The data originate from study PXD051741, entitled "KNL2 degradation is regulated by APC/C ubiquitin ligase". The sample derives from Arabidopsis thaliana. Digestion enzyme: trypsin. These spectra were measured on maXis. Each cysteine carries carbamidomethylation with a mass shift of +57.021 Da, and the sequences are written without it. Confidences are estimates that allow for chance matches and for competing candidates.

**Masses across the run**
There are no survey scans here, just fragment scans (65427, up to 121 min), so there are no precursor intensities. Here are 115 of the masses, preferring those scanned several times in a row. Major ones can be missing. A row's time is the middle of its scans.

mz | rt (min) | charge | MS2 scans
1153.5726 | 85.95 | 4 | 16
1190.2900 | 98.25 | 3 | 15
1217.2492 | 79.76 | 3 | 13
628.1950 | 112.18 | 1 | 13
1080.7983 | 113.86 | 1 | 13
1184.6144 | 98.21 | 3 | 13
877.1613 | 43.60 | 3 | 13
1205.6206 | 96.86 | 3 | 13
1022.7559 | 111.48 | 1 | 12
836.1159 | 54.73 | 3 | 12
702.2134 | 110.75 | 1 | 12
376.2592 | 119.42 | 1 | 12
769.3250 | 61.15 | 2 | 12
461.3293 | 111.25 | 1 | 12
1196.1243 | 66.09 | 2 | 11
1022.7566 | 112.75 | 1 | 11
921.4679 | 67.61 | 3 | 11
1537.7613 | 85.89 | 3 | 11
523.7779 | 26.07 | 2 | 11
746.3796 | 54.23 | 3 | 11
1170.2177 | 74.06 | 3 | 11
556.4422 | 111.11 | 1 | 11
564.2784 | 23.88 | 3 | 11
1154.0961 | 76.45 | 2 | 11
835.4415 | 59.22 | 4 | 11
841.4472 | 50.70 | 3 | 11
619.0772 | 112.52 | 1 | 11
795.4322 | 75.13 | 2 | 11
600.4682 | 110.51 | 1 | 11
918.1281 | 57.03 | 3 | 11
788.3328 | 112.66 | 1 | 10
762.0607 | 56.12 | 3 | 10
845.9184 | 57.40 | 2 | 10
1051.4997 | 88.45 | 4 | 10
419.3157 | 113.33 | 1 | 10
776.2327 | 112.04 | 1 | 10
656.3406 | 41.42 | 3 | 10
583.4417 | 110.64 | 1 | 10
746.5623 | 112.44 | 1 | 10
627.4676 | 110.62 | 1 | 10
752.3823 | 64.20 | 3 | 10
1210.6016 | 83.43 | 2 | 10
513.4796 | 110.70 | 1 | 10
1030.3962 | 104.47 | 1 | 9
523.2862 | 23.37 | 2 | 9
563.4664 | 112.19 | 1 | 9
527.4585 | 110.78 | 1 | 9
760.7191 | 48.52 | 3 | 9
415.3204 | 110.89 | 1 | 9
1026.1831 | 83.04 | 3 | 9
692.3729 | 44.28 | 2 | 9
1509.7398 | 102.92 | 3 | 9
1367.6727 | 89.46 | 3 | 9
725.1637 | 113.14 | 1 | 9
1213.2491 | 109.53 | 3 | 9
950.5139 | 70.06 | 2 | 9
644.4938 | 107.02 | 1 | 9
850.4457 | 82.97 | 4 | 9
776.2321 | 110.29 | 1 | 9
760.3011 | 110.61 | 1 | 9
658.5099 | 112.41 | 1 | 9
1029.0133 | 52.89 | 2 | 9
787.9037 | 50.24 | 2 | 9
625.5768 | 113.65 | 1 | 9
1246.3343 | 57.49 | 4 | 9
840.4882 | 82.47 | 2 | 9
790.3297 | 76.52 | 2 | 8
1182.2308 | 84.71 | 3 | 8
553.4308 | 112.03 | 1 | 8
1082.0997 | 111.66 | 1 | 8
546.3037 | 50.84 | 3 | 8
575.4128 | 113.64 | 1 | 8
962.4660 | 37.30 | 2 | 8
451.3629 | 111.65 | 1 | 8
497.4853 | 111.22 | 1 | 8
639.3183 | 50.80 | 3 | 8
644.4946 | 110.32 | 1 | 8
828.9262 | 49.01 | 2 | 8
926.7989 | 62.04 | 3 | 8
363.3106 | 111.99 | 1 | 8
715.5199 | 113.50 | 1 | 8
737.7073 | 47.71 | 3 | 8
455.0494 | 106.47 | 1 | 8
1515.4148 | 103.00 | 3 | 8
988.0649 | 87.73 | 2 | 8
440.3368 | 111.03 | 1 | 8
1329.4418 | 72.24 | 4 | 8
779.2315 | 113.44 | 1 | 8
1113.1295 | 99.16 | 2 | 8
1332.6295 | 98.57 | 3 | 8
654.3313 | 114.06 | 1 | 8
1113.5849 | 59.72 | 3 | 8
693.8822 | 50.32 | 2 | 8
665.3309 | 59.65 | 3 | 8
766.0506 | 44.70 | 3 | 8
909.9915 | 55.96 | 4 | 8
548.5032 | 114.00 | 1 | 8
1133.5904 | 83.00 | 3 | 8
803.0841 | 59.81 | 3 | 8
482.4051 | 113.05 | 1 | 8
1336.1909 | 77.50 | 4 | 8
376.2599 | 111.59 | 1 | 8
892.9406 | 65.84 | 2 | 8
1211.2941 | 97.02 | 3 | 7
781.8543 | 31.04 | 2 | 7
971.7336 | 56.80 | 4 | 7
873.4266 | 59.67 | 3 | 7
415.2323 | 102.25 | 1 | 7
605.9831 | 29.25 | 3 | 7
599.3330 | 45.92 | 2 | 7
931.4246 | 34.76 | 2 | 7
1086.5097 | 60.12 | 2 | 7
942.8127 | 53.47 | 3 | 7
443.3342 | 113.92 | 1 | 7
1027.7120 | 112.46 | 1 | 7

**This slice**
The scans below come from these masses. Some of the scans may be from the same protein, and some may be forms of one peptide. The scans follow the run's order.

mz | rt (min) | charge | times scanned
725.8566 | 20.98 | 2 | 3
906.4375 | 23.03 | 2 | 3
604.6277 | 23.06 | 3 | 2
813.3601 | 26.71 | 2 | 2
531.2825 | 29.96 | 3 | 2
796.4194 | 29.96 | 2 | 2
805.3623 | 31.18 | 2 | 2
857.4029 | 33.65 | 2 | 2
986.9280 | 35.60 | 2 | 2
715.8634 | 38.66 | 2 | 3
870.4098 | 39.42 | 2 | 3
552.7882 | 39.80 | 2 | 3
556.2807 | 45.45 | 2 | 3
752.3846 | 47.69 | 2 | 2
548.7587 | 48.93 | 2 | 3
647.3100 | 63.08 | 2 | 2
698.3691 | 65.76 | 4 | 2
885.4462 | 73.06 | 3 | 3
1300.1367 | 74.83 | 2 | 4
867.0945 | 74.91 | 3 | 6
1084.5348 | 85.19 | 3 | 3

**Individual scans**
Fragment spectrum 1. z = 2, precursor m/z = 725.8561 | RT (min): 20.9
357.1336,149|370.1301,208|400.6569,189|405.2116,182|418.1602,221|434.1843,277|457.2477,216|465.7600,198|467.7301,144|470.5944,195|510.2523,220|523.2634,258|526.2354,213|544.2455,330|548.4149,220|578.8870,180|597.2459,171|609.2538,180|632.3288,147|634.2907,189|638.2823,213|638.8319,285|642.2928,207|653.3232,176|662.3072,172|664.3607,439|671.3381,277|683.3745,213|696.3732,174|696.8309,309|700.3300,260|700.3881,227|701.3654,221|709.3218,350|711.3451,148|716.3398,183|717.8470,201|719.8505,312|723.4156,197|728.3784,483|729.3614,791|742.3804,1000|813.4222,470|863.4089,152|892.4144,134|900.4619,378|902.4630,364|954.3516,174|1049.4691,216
Ranked matches: {"DQHKEAASVYFR": "fairly high"}
Source protein: hypothetical protein (AT9943_LOCUS19290, A0A7G2F810)
Annotated peaks:
638.2823 b5+
653.3232 y5-H2O+
671.3381 y5+
709.3218 b6+
742.3804 y6+
813.4222 y7+

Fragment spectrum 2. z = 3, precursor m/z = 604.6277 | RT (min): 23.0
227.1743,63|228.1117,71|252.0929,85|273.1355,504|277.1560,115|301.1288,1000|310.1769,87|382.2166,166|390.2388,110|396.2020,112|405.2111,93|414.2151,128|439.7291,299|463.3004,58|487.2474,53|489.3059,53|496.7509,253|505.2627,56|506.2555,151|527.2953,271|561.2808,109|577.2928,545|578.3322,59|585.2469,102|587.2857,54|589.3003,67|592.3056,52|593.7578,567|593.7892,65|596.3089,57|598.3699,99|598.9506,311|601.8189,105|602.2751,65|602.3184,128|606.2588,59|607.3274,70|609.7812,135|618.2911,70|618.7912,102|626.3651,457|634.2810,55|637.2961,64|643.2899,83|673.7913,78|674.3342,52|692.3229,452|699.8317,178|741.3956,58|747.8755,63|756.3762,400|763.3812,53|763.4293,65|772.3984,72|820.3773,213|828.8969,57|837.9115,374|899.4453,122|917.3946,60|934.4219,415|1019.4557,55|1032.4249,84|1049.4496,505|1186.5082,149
Ranked matches: {"HYLLVHDNQDATTER": "high"}
Source protein: hypothetical protein (AT9943_LOCUS19290, A0A7G2F810)
Annotated peaks:
227.1743 LL internal
273.1355 a2+
277.1560 YL internal
301.1288 b2+
382.2166 b6++
390.2388 YLL internal
396.2020 b3-H2O+
405.2111 y3+
414.2151 b3+
439.7291 b7++
463.3004 LLVH internal
489.3059 YLLV internal
496.7509 b8++
506.2555 y4+
527.2953 b4+
577.2928 y5+
585.2469 y10-NH3++
593.7578 y10++
598.3699 a5+
598.9506 precursor-NH3+++
609.7812 b10-NH3++
618.2911 b10++
618.7912 b10++ 13C
626.3651 b5+
634.2810 y11-H2O++
643.2899 y11++
692.3229 y6+
699.8317 y12++
756.3762 y13++
763.4293 b6+
820.3773 y7+
828.8969 y14-H2O++
837.9115 y14++
917.3946 y8-NH3+
934.4219 y8+
1032.4249 y9-NH3+
1049.4496 y9+
1186.5082 y10+

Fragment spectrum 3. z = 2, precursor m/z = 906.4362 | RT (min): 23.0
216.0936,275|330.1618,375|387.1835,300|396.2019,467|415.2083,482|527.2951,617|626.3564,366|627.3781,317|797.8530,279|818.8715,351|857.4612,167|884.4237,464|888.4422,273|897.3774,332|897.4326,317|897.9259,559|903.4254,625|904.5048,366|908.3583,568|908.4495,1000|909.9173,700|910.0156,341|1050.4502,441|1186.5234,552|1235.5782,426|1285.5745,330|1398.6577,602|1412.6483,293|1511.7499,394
The same neutral mass as scan 2, in a different charge state and at about the same time. The peaks in common include that scan's b4+, b5+ and y10+.
Ranked matches: {"HYLLVHDNQDATTER": "fairly high"}
Source protein: hypothetical protein (AT9943_LOCUS19290, A0A7G2F810)
Annotated peaks:
396.2019 b3-H2O+
527.2951 b4+
626.3564 b5+
897.4326 precursor-H2O++
897.9259 precursor-NH3++
1186.5234 y10+
1235.5782 b10+
1285.5745 y11+
1398.6577 y12+
1511.7499 y13+

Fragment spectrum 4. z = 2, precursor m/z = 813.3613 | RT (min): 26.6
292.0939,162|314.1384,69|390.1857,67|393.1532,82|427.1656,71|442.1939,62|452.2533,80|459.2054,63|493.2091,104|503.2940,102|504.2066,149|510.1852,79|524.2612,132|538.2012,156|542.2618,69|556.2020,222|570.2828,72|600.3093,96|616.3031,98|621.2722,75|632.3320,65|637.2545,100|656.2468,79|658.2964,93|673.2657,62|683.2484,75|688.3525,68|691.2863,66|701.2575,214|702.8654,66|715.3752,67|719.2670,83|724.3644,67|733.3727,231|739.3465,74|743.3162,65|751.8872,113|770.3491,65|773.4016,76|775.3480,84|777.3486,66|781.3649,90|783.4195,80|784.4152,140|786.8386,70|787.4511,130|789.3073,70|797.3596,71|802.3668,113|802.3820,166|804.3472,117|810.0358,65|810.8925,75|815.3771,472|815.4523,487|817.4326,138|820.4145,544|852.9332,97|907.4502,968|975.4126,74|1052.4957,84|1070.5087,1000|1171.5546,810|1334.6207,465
Ranked matches: {"GSM(ox)YTYSSTESQIR": "high"}
Source protein: hypothetical protein (AT9943_LOCUS19290, A0A7G2F810)
Annotated peaks:
292.0939 b3+
503.2940 y4+
538.2012 b5-H2O+
556.2020 b5+
632.3320 y5+
701.2575 b6-H2O+
715.3752 y6-H2O+
719.2670 b6+
733.3727 y6+
804.3472 precursor-H2O++
820.4145 y7+
907.4502 y8+
1052.4957 y9-H2O+
1070.5087 y9+
1171.5546 y10+
1334.6207 y11+

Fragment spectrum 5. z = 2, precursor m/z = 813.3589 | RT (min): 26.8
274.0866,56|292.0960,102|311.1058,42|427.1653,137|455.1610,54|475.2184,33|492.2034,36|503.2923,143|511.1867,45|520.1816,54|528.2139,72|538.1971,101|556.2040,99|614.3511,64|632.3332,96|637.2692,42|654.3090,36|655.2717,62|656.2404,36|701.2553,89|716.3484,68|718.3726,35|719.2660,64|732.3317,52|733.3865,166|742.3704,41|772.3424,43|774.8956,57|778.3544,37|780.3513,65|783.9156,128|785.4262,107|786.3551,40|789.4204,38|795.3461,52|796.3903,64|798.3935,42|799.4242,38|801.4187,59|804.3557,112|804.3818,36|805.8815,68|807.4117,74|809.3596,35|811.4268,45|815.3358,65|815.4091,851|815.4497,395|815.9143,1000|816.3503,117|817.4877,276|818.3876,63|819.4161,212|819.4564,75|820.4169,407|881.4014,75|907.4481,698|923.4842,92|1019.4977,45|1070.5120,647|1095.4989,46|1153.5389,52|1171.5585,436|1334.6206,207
Same precursor as scan 4 and at about the same time. Shared peaks include that scan's y4+, y5+, y6+, y7+, y8+, y9+, y10+ and y11+.
Ranked matches: {"GSM(ox)YTYSSTESQIR": "high"}
Source protein: hypothetical protein (AT9943_LOCUS19290, A0A7G2F810)
Annotated peaks:
274.0866 b3-H2O+
292.0960 b3+
311.1058 M(ox)Y internal
427.1653 a4+
455.1610 b4+
503.2923 y4+
528.2139 a5+
538.1971 b5-H2O+
556.2040 b5+
632.3332 y5+
655.2717 b6-CH4SO+
701.2553 b6-H2O+
716.3484 y6-NH3+
719.2660 b6+
732.3317 y12-H2O++
733.3865 y6+
804.3557 precursor-H2O++
820.4169 y7+
907.4481 y8+
1070.5120 y9+
1153.5389 y10-H2O+
1171.5585 y10+
1334.6206 y11+

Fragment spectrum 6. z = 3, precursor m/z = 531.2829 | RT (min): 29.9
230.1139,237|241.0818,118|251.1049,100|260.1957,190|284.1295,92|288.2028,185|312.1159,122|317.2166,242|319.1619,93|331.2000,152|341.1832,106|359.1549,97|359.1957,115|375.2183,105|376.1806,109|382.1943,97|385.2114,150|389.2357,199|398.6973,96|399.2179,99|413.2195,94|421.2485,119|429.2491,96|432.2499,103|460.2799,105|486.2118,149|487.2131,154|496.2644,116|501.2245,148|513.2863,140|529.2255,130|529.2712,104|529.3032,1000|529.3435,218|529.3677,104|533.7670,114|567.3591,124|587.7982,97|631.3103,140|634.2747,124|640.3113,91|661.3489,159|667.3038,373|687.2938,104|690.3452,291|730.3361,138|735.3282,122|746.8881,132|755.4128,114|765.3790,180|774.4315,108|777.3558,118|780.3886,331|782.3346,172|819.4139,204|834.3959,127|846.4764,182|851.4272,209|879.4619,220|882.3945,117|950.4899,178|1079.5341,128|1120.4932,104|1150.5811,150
Ranked matches: {"VITQAGEKDFQDLK": "fairly high"}
Source protein: hypothetical protein (AT9943_LOCUS19290, A0A7G2F810)
Annotated peaks:
260.1957 y2+
375.2183 y3+
631.3103 y11-NH3++
690.3452 y12++
746.8881 y13++
765.3790 y6+
1079.5341 y9+
1150.5811 y10+

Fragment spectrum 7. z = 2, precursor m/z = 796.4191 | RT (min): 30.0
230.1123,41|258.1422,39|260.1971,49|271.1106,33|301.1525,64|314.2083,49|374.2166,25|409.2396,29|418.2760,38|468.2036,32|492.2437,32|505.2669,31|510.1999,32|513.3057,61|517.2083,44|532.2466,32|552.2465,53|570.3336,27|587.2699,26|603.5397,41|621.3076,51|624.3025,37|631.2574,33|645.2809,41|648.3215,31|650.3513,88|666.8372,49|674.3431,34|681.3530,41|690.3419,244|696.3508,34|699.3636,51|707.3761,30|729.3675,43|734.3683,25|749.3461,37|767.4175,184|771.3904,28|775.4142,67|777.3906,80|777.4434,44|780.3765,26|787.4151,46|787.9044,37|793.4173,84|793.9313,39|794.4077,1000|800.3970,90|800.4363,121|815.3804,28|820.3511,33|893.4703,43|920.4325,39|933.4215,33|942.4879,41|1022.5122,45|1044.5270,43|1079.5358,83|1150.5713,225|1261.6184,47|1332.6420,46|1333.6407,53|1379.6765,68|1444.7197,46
Same neutral mass as scan 6, in a different charge state and at about the same time. Shared peaks include that scan's y2+, y9+, y10+ and y12++.
Ranked matches: {"VITQAGEKDFQDLK": "high"}
Source protein: hypothetical protein (AT9943_LOCUS19290, A0A7G2F810)
Annotated peaks:
260.1971 y2+
301.1525 TQA internal
314.2083 b3+
513.3057 b5+
650.3513 y5+
681.3530 b7-H2O+
690.3419 y12++
699.3636 b7+
787.4151 precursor-H2O++
787.9044 precursor-NH3++
893.4703 y7+
942.4879 b9+
1022.5122 y8+
1079.5358 y9+
1150.5713 y10+
1261.6184 y11-NH3+
1332.6420 b12+
1333.6407 b12+ 13C
1379.6765 y12+

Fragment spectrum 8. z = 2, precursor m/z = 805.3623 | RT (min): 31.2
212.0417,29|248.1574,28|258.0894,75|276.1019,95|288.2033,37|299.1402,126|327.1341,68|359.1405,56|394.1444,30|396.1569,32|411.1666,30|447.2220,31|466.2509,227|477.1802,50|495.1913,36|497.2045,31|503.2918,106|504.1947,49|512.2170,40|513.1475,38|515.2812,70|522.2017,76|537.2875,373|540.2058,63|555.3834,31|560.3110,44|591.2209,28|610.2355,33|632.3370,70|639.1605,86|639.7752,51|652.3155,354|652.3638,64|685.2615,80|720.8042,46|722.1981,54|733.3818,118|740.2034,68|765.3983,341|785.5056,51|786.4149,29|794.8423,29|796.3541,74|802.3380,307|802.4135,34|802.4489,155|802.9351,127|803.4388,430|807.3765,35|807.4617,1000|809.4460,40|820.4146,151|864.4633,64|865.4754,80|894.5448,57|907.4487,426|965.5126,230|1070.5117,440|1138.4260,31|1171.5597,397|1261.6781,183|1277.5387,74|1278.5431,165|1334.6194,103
Compared with scan 5, the neutral mass is about 15.99 Da lighter. Shared peaks include scan 5's y4+, y5+, y6+, y7+, y8+, y9+, y10+ and y11+. Shifted by that mass: that scan's b3+ to 276.1019, b5+ to 540.2058.
Ranked matches: {"GSMYTYSSTESQIR": "high"}
Source protein: hypothetical protein (AT9943_LOCUS19290, A0A7G2F810)
Annotated peaks:
258.0894 b3-H2O+
276.1019 b3+
288.2033 y2+
396.1569 MYT internal
503.2918 y4+
512.2170 a5+
522.2017 b5-H2O+
540.2058 b5+
632.3370 y5+
685.2615 b6-H2O+
733.3818 y6+
796.3541 precursor-H2O++
802.4135 y7-H2O+
820.4146 y7+
907.4487 y8+
1070.5117 y9+
1171.5597 y10+
1334.6194 y11+

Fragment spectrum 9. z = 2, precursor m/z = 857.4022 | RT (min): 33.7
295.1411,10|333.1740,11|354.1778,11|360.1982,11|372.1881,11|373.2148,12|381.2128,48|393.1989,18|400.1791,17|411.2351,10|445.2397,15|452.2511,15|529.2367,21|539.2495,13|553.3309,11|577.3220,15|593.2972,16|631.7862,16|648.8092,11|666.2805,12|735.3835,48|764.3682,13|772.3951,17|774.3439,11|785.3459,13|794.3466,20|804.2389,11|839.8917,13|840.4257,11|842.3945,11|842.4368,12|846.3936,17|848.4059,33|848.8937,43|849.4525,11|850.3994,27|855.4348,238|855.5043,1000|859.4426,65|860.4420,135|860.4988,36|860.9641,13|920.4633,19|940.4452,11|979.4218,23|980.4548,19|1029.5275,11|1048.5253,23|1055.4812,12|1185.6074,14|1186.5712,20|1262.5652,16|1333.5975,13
Ranked matches: {"EGNVEHQANPWASFK": "high"}
Source protein: hypothetical protein (AT9943_LOCUS19290, A0A7G2F810)
Annotated peaks:
372.1881 a4+
381.2128 y3+
400.1791 b4+
452.2511 y4+
593.2972 y10++
631.7862 b11++
648.8092 y11-H2O++
666.2805 b6+
735.3835 y6+
764.3682 y13++
794.3466 b7+
848.4059 precursor-H2O++
848.8937 precursor-NH3++
920.4633 y8+
979.4218 b9+
1048.5253 y9+
1262.5652 b11+
1333.5975 b12+

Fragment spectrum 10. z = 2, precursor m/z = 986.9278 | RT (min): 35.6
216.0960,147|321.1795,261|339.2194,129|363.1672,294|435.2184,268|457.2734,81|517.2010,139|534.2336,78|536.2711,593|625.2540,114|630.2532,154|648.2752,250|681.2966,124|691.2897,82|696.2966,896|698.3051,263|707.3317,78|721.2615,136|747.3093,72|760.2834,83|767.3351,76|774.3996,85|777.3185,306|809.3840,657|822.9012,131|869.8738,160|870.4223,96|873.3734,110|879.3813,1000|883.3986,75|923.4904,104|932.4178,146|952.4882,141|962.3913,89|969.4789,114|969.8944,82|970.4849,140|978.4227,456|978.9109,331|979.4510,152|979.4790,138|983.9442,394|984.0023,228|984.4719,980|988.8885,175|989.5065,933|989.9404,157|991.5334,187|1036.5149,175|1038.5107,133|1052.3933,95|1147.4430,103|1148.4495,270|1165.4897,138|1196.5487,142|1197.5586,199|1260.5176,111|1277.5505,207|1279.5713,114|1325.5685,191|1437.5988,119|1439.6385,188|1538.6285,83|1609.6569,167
Ranked matches: {"SQFGNNECNLLCTNSSK": "high"}
Source protein: hypothetical protein (AT9943_LOCUS19290, A0A7G2F810)
Annotated peaks:
216.0960 b2+
321.1795 y3+
363.1672 b3+
435.2184 y4+
517.2010 b5-NH3+
534.2336 b5+
536.2711 y5+
630.2532 b6-H2O+
648.2752 b6+
696.2966 y6+
760.2834 b7-NH3+
777.3185 b7+
809.3840 y7+
879.3813 y15++
978.4227 precursor-NH3++
1036.5149 y9+
1147.4430 b10-NH3+
1196.5487 y10+
1197.5586 y10+ 13C
1260.5176 b11-NH3+
1277.5505 b11+
1325.5685 y11+
1437.5988 b12+
1439.6385 y12+
1538.6285 b13+

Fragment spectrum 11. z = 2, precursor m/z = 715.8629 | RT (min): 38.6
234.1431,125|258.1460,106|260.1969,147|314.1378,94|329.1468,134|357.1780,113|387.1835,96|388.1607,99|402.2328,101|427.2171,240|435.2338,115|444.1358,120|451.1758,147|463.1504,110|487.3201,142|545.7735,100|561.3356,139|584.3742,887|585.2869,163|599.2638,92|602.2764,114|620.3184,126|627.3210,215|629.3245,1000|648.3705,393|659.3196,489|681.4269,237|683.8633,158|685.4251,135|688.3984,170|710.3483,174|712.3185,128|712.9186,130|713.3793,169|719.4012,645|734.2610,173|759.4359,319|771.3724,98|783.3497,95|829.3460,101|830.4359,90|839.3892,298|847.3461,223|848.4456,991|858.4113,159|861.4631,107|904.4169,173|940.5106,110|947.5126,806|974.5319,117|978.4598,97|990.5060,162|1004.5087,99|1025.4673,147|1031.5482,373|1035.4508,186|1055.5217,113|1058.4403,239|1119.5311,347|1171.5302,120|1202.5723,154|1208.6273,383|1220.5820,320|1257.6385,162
Ranked matches: {"LPTDGTM(ox)DPNILK": "high"}
Source protein: hypothetical protein (AT9943_LOCUS19290, A0A7G2F810)
Annotated peaks:
260.1969 y2+
427.2171 b4+
487.3201 y4+
584.3742 y5+
585.2869 b6+
602.2764 y11-NH3++
627.3210 y12-CH4SO++
659.3196 y12++
683.8633 precursor-CH4SO++
783.3497 b8-CH4SO+
829.3460 b8-H2O+
847.3461 b8+
940.5106 y9-CH4SO+
1004.5087 y9+
1058.4403 b10+
1119.5311 y10+
1171.5302 b11+
1202.5723 y11-H2O+
1220.5820 y11+

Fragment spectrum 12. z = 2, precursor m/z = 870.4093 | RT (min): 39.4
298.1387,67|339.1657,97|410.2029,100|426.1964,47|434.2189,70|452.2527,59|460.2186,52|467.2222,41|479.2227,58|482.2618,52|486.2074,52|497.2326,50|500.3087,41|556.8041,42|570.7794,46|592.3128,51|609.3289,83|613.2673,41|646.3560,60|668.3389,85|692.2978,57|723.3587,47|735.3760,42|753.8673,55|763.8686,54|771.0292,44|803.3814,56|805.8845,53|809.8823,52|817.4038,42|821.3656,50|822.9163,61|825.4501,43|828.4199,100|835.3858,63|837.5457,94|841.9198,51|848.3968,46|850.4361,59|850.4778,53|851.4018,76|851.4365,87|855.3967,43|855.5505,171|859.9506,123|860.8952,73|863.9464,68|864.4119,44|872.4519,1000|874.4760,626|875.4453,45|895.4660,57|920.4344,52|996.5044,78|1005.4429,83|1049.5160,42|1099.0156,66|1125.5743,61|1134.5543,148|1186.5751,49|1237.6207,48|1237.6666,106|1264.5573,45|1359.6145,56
Ranked matches: {"(+26)-EGNVEHQANPWASFK": "very low"}
Source protein: hypothetical protein (AT9943_LOCUS19290, A0A7G2F810), if the peptide is right
Annotated peaks:
426.1964 b4+
452.2527 y4+
692.2978 b6+
735.3760 y6+
1005.4429 b9+
1359.6145 b12+

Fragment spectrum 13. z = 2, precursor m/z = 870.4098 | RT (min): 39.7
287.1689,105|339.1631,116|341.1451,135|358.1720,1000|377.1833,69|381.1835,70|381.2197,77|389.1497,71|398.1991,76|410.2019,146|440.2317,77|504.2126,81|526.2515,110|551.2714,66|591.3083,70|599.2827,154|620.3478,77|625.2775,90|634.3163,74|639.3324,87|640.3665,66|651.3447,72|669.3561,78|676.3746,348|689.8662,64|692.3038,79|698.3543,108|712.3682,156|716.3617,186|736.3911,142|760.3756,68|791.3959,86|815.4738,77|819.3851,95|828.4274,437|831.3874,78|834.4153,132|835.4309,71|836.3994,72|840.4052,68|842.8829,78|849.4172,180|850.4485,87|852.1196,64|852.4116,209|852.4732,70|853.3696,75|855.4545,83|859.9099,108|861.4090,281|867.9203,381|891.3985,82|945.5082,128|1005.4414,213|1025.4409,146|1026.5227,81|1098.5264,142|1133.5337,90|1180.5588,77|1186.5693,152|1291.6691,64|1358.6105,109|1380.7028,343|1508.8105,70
Ranked matches: no peptide assigned

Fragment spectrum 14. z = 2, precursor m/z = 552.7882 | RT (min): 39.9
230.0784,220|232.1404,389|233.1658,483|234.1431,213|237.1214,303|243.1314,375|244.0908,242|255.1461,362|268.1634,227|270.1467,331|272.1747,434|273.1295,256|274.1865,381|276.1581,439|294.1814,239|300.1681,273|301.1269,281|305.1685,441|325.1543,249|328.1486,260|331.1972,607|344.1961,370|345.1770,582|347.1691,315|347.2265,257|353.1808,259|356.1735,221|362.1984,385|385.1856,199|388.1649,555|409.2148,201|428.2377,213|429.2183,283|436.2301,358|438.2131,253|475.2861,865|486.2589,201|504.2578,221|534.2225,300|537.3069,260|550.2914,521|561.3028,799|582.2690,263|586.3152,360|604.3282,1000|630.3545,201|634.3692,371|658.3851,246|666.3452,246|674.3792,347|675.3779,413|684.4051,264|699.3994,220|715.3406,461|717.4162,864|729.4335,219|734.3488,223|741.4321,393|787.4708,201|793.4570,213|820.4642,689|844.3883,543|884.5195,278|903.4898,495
Ranked matches: {"SNWLELQSK": "high"}
Source protein: hypothetical protein (AT9943_LOCUS19290, A0A7G2F810)
Annotated peaks:
234.1431 y2+
344.1961 y3-H2O+
345.1770 y3-NH3+
362.1984 y3+
388.1649 b3+
475.2861 y4+
586.3152 y5-H2O+
604.3282 y5+
699.3994 y6-H2O+
717.4162 y6+
903.4898 y7+

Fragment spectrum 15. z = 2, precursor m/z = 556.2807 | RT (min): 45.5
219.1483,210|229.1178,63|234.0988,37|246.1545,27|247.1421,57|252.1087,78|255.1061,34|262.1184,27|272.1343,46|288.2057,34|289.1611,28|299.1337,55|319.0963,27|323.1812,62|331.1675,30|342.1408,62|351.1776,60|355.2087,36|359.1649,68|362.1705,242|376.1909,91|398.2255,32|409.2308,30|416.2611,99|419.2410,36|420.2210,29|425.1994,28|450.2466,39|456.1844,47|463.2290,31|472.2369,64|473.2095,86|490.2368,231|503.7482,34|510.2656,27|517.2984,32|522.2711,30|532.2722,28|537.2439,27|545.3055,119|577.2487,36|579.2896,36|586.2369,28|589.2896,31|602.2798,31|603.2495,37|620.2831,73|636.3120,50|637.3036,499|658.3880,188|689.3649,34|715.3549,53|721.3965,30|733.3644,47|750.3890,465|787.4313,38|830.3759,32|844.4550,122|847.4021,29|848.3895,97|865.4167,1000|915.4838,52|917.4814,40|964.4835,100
Ranked matches: {"FVDLFNSNR": "high"}
Source protein: hypothetical protein (AT9943_LOCUS19290, A0A7G2F810)
Annotated peaks:
219.1483 a2+
229.1178 DL internal
247.1421 b2+
262.1184 FN internal
272.1343 y2-NH3+
289.1611 y2+
359.1649 y3-NH3+
362.1705 b3+
376.1909 y3+
473.2095 y4-NH3+
490.2368 y4+
620.2831 y5-NH3+
637.3036 y5+
733.3644 y6-NH3+
750.3890 y6+
847.4021 y7-H2O+
848.3895 y7-NH3+
865.4167 y7+
964.4835 y8+

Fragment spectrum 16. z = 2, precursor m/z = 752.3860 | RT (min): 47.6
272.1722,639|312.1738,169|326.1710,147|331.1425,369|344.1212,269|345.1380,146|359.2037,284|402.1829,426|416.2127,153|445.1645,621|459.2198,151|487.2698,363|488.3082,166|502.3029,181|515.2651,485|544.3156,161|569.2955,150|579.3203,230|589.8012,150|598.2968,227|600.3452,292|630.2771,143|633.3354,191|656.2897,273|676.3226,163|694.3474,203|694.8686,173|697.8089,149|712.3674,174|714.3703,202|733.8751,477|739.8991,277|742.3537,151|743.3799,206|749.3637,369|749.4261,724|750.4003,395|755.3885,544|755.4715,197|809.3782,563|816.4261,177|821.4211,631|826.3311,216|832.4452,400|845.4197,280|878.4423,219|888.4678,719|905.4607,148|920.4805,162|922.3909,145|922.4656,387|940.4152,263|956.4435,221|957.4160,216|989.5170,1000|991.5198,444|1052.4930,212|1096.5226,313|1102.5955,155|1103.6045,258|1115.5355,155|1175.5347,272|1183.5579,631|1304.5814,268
Ranked matches: {"LGCALTGDDIVEIK": "fairly high"}
Source protein: hypothetical protein (AT9943_LOCUS19290, A0A7G2F810)
Annotated peaks:
331.1425 b3+
402.1829 b4+
487.2698 a5+
488.3082 y4+
515.2651 b5+
598.2968 b6-H2O+
743.3799 precursor-H2O++
888.4678 y8+
989.5170 y9+
1102.5955 y10+
1115.5355 b11+

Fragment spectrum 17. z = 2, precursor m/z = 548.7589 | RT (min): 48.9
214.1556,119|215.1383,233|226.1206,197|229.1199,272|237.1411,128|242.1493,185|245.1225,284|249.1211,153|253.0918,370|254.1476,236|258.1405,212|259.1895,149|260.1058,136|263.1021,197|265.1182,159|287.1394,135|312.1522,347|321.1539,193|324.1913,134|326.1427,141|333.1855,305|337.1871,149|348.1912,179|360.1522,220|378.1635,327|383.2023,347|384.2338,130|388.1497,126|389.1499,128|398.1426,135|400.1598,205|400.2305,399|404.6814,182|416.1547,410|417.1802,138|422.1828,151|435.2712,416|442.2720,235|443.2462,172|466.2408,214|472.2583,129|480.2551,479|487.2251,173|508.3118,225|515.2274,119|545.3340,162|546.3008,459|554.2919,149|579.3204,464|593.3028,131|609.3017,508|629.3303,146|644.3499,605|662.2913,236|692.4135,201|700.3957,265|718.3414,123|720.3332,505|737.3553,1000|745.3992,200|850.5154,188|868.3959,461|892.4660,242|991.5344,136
Ranked matches: {"DLMQEFASR": "high"}
Source protein: hypothetical protein (AT9943_LOCUS19290, A0A7G2F810)
Annotated peaks:
229.1199 b2+
245.1225 y2-NH3+
333.1855 y3+
360.1522 b3+
389.1499 MQE internal
480.2551 y4+
609.3017 y5+
720.3332 y6-NH3+
737.3553 y6+
868.3959 y7+

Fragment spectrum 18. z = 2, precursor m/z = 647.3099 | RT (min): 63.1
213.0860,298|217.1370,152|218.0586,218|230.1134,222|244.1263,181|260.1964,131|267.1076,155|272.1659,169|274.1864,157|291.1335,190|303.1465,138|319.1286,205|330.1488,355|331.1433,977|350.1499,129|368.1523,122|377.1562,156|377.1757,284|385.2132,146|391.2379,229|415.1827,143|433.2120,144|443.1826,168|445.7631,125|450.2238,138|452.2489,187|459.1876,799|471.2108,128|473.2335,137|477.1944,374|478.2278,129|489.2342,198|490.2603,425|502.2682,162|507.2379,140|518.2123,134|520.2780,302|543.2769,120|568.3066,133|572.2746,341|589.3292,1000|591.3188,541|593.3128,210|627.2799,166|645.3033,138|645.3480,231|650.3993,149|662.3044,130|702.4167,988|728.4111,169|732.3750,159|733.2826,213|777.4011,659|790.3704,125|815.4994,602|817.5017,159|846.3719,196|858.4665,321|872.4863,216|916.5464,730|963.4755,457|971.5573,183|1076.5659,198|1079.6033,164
Ranked matches: {"CGLWWAEMLK": "high"}
Source protein: hypothetical protein (AT9943_LOCUS19290, A0A7G2F810)
Annotated peaks:
218.0586 b2+
260.1964 y2+
303.1465 a3+
331.1433 b3+
391.2379 y3+
473.2335 y7-H2O++
502.2682 y4-H2O+
520.2780 y4+
591.3188 y5+
777.4011 y6+
963.4755 y7+
1076.5659 y8+

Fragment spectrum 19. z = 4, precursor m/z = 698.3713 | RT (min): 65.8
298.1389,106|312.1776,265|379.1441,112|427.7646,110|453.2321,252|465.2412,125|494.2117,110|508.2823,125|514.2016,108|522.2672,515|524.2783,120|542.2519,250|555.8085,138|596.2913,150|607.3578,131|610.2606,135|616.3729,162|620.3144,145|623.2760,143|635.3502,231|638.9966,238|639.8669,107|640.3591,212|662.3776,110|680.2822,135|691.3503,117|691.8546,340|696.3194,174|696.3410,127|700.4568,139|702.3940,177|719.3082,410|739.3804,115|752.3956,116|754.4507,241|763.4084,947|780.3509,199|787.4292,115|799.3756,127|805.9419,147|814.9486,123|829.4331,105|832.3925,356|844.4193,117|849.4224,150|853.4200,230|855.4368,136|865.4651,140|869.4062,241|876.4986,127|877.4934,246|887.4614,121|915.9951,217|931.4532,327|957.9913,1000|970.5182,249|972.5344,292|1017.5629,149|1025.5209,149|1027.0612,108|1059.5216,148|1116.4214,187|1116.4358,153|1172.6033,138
Ranked matches: {"HEVVGLQLPILNMSSLQVIYEDHR": "fairly high"}
Source protein: hypothetical protein (AT9943_LOCUS19290, A0A7G2F810)
Annotated peaks:
312.1776 y2+
465.2412 b4+
522.2672 b5+
607.3578 a6+
635.3502 b6+
638.9966 y16+++
719.3082 y5+
763.4084 b7+
832.3925 y6+
876.4986 b8+
931.4532 y7+
957.9913 y16++
1059.5216 y8+
1172.6033 y9+

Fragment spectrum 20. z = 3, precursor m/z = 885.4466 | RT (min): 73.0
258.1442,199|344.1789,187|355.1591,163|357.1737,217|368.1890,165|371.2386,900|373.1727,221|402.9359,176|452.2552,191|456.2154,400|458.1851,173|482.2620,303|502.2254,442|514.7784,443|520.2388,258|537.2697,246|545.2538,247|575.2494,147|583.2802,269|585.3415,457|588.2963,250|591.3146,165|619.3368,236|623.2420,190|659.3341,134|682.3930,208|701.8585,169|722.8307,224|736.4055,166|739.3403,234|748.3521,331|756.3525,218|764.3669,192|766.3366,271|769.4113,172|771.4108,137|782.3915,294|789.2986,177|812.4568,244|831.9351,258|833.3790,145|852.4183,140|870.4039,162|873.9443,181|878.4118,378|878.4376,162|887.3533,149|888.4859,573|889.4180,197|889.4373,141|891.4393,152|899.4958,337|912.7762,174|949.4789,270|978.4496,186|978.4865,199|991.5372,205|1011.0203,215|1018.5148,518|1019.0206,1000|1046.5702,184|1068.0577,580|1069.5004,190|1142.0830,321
Ranked matches: {"N(deam)GLSFVETLKPFCNFSNIDVPVR": "fairly high"}
Source protein: hypothetical protein (AT9943_LOCUS19290, A0A7G2F810)
Annotated peaks:
258.1442 a3+
355.1591 b4-H2O+
371.2386 y3+
373.1727 b4+
502.2254 b5-H2O+
514.7784 y9-H2O++
520.2388 b5+
537.2697 b10-NH3++
585.3415 y5+
659.3341 b12-NH3++
748.3521 b7+
812.4568 y7+
878.4118 b15++
899.4958 y8+
1018.5148 y17++
1019.0206 y17++ 13C
1046.5702 y9+
1068.0577 y18++

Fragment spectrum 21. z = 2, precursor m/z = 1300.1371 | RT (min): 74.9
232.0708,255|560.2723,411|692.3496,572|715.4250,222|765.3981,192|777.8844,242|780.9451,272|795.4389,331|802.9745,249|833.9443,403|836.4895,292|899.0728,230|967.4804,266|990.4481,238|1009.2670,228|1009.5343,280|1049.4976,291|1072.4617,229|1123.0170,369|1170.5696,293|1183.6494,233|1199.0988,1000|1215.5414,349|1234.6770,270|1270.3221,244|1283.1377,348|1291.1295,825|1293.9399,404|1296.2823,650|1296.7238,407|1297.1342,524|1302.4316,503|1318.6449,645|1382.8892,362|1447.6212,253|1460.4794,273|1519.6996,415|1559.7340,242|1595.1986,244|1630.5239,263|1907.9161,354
Ranked matches: {"SDPPQITDILSNPESEIAPSWFR": "low"}
Source protein: hypothetical protein (AT9943_LOCUS19290, A0A7G2F810), if the peptide is right
Annotated peaks:
692.3496 y5+
967.4804 b9+
1199.0988 y21++
1291.1295 precursor-H2O++
1318.6449 y11+
1519.6996 y13+
1907.9161 b18+

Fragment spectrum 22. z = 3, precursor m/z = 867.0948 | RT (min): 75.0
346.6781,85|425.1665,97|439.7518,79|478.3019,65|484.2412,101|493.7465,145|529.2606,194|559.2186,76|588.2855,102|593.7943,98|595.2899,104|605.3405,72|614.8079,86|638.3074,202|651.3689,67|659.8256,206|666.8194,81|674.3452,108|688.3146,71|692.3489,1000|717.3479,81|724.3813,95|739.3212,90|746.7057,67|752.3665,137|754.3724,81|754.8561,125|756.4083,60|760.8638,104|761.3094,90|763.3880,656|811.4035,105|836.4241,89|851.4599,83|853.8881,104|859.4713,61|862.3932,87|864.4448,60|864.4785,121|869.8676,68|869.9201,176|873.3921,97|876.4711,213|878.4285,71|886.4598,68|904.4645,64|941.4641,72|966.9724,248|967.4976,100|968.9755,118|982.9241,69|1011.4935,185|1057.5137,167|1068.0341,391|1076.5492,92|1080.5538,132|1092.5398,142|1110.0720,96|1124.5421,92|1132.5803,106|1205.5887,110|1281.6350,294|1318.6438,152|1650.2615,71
Ranked matches: {"SDPPQITDILSNPESEIAPSWFR": "fairly high"}
Source protein: hypothetical protein (AT9943_LOCUS19290, A0A7G2F810)
Annotated peaks:
346.6781 y5++
595.2899 y4+
638.3074 b6+
659.8256 y11++
674.3452 y5-H2O+
692.3489 y5+
763.3880 y6+
864.4448 y15-H2O++
876.4711 y7+
1080.5538 b10+
1092.5398 y9+
1281.6350 b12+
1318.6438 y11+

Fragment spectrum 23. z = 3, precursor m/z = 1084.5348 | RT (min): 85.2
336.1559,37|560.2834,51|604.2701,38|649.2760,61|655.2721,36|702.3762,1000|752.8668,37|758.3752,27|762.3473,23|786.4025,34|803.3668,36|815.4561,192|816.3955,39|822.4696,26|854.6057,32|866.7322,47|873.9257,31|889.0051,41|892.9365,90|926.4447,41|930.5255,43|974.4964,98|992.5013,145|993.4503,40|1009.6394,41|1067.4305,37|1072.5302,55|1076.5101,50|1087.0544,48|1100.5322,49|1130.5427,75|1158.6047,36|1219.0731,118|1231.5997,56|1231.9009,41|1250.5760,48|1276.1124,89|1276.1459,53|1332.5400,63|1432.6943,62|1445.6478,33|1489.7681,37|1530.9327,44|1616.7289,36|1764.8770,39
Ranked matches: {"TYASQASALVEESIWQSLEDDIIPSLNSGK": "low"}
Source protein: hypothetical protein (AT9943_LOCUS19290, A0A7G2F810), if the peptide is right
Annotated peaks:
336.1559 b3+
604.2701 b6-H2O+
702.3762 y7+
762.3473 b8-H2O+
815.4561 y8+
892.9365 y16-NH3++
974.4964 b10-H2O+
992.5013 b10+
1130.5427 y20++
1158.6047 y11+
1250.5760 b12+
1432.6943 b14-H2O+
1764.8770 b16+

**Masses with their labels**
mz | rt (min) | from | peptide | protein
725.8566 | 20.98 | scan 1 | DQHKEAASVYFR | hypothetical protein (A0A7G2F810)
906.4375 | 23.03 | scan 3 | HYLLVHDNQDATTER | hypothetical protein (A0A7G2F810)
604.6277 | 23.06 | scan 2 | HYLLVHDNQDATTER | hypothetical protein (A0A7G2F810)
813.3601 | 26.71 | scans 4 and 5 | GSM(ox)YTYSSTESQIR | hypothetical protein (A0A7G2F810)
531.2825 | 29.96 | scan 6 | VITQAGEKDFQDLK | hypothetical protein (A0A7G2F810)
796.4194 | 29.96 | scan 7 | VITQAGEKDFQDLK | hypothetical protein (A0A7G2F810)
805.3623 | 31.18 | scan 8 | GSMYTYSSTESQIR | hypothetical protein (A0A7G2F810)
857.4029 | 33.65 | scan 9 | EGNVEHQANPWASFK | hypothetical protein (A0A7G2F810)
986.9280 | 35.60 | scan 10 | SQFGNNECNLLCTNSSK | hypothetical protein (A0A7G2F810)
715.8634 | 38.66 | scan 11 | LPTDGTM(ox)DPNILK | hypothetical protein (A0A7G2F810)
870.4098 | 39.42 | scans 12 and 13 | (+26)-EGNVEHQANPWASFK (only a guess) | hypothetical protein (A0A7G2F810), if the peptide is right
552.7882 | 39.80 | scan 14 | SNWLELQSK | hypothetical protein (A0A7G2F810)
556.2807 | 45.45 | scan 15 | FVDLFNSNR | hypothetical protein (A0A7G2F810)
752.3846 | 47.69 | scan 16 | LGCALTGDDIVEIK | hypothetical protein (A0A7G2F810)
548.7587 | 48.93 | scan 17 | DLMQEFASR | hypothetical protein (A0A7G2F810)
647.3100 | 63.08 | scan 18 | CGLWWAEMLK | hypothetical protein (A0A7G2F810)
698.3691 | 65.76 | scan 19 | HEVVGLQLPILNMSSLQVIYEDHR | hypothetical protein (A0A7G2F810)
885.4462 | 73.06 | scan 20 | N(deam)GLSFVETLKPFCNFSNIDVPVR | hypothetical protein (A0A7G2F810)
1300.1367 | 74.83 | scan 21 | SDPPQITDILSNPESEIAPSWFR (uncertain) | hypothetical protein (A0A7G2F810), if the peptide is right
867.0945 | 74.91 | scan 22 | SDPPQITDILSNPESEIAPSWFR | hypothetical protein (A0A7G2F810)
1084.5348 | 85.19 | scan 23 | TYASQASALVEESIWQSLEDDIIPSLNSGK (uncertain) | hypothetical protein (A0A7G2F810), if the peptide is right

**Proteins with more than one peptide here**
- Scans 1, 2, 3, 4, 5, 6, 7, 8, 9, 10, 11, 14, 15, 16, 17, 18, 19, 20 and 22: 15 peptides of hypothetical protein (AT9943_LOCUS19290, A0A7G2F810). These scans cover residues 36-58, 95-131, 170-206, 216-247, 255-277, 323-336, 416-425, 428-439, 566-589 and 620-628 of its 1272 residues. Scans 12, 21 and 23 may belong here too.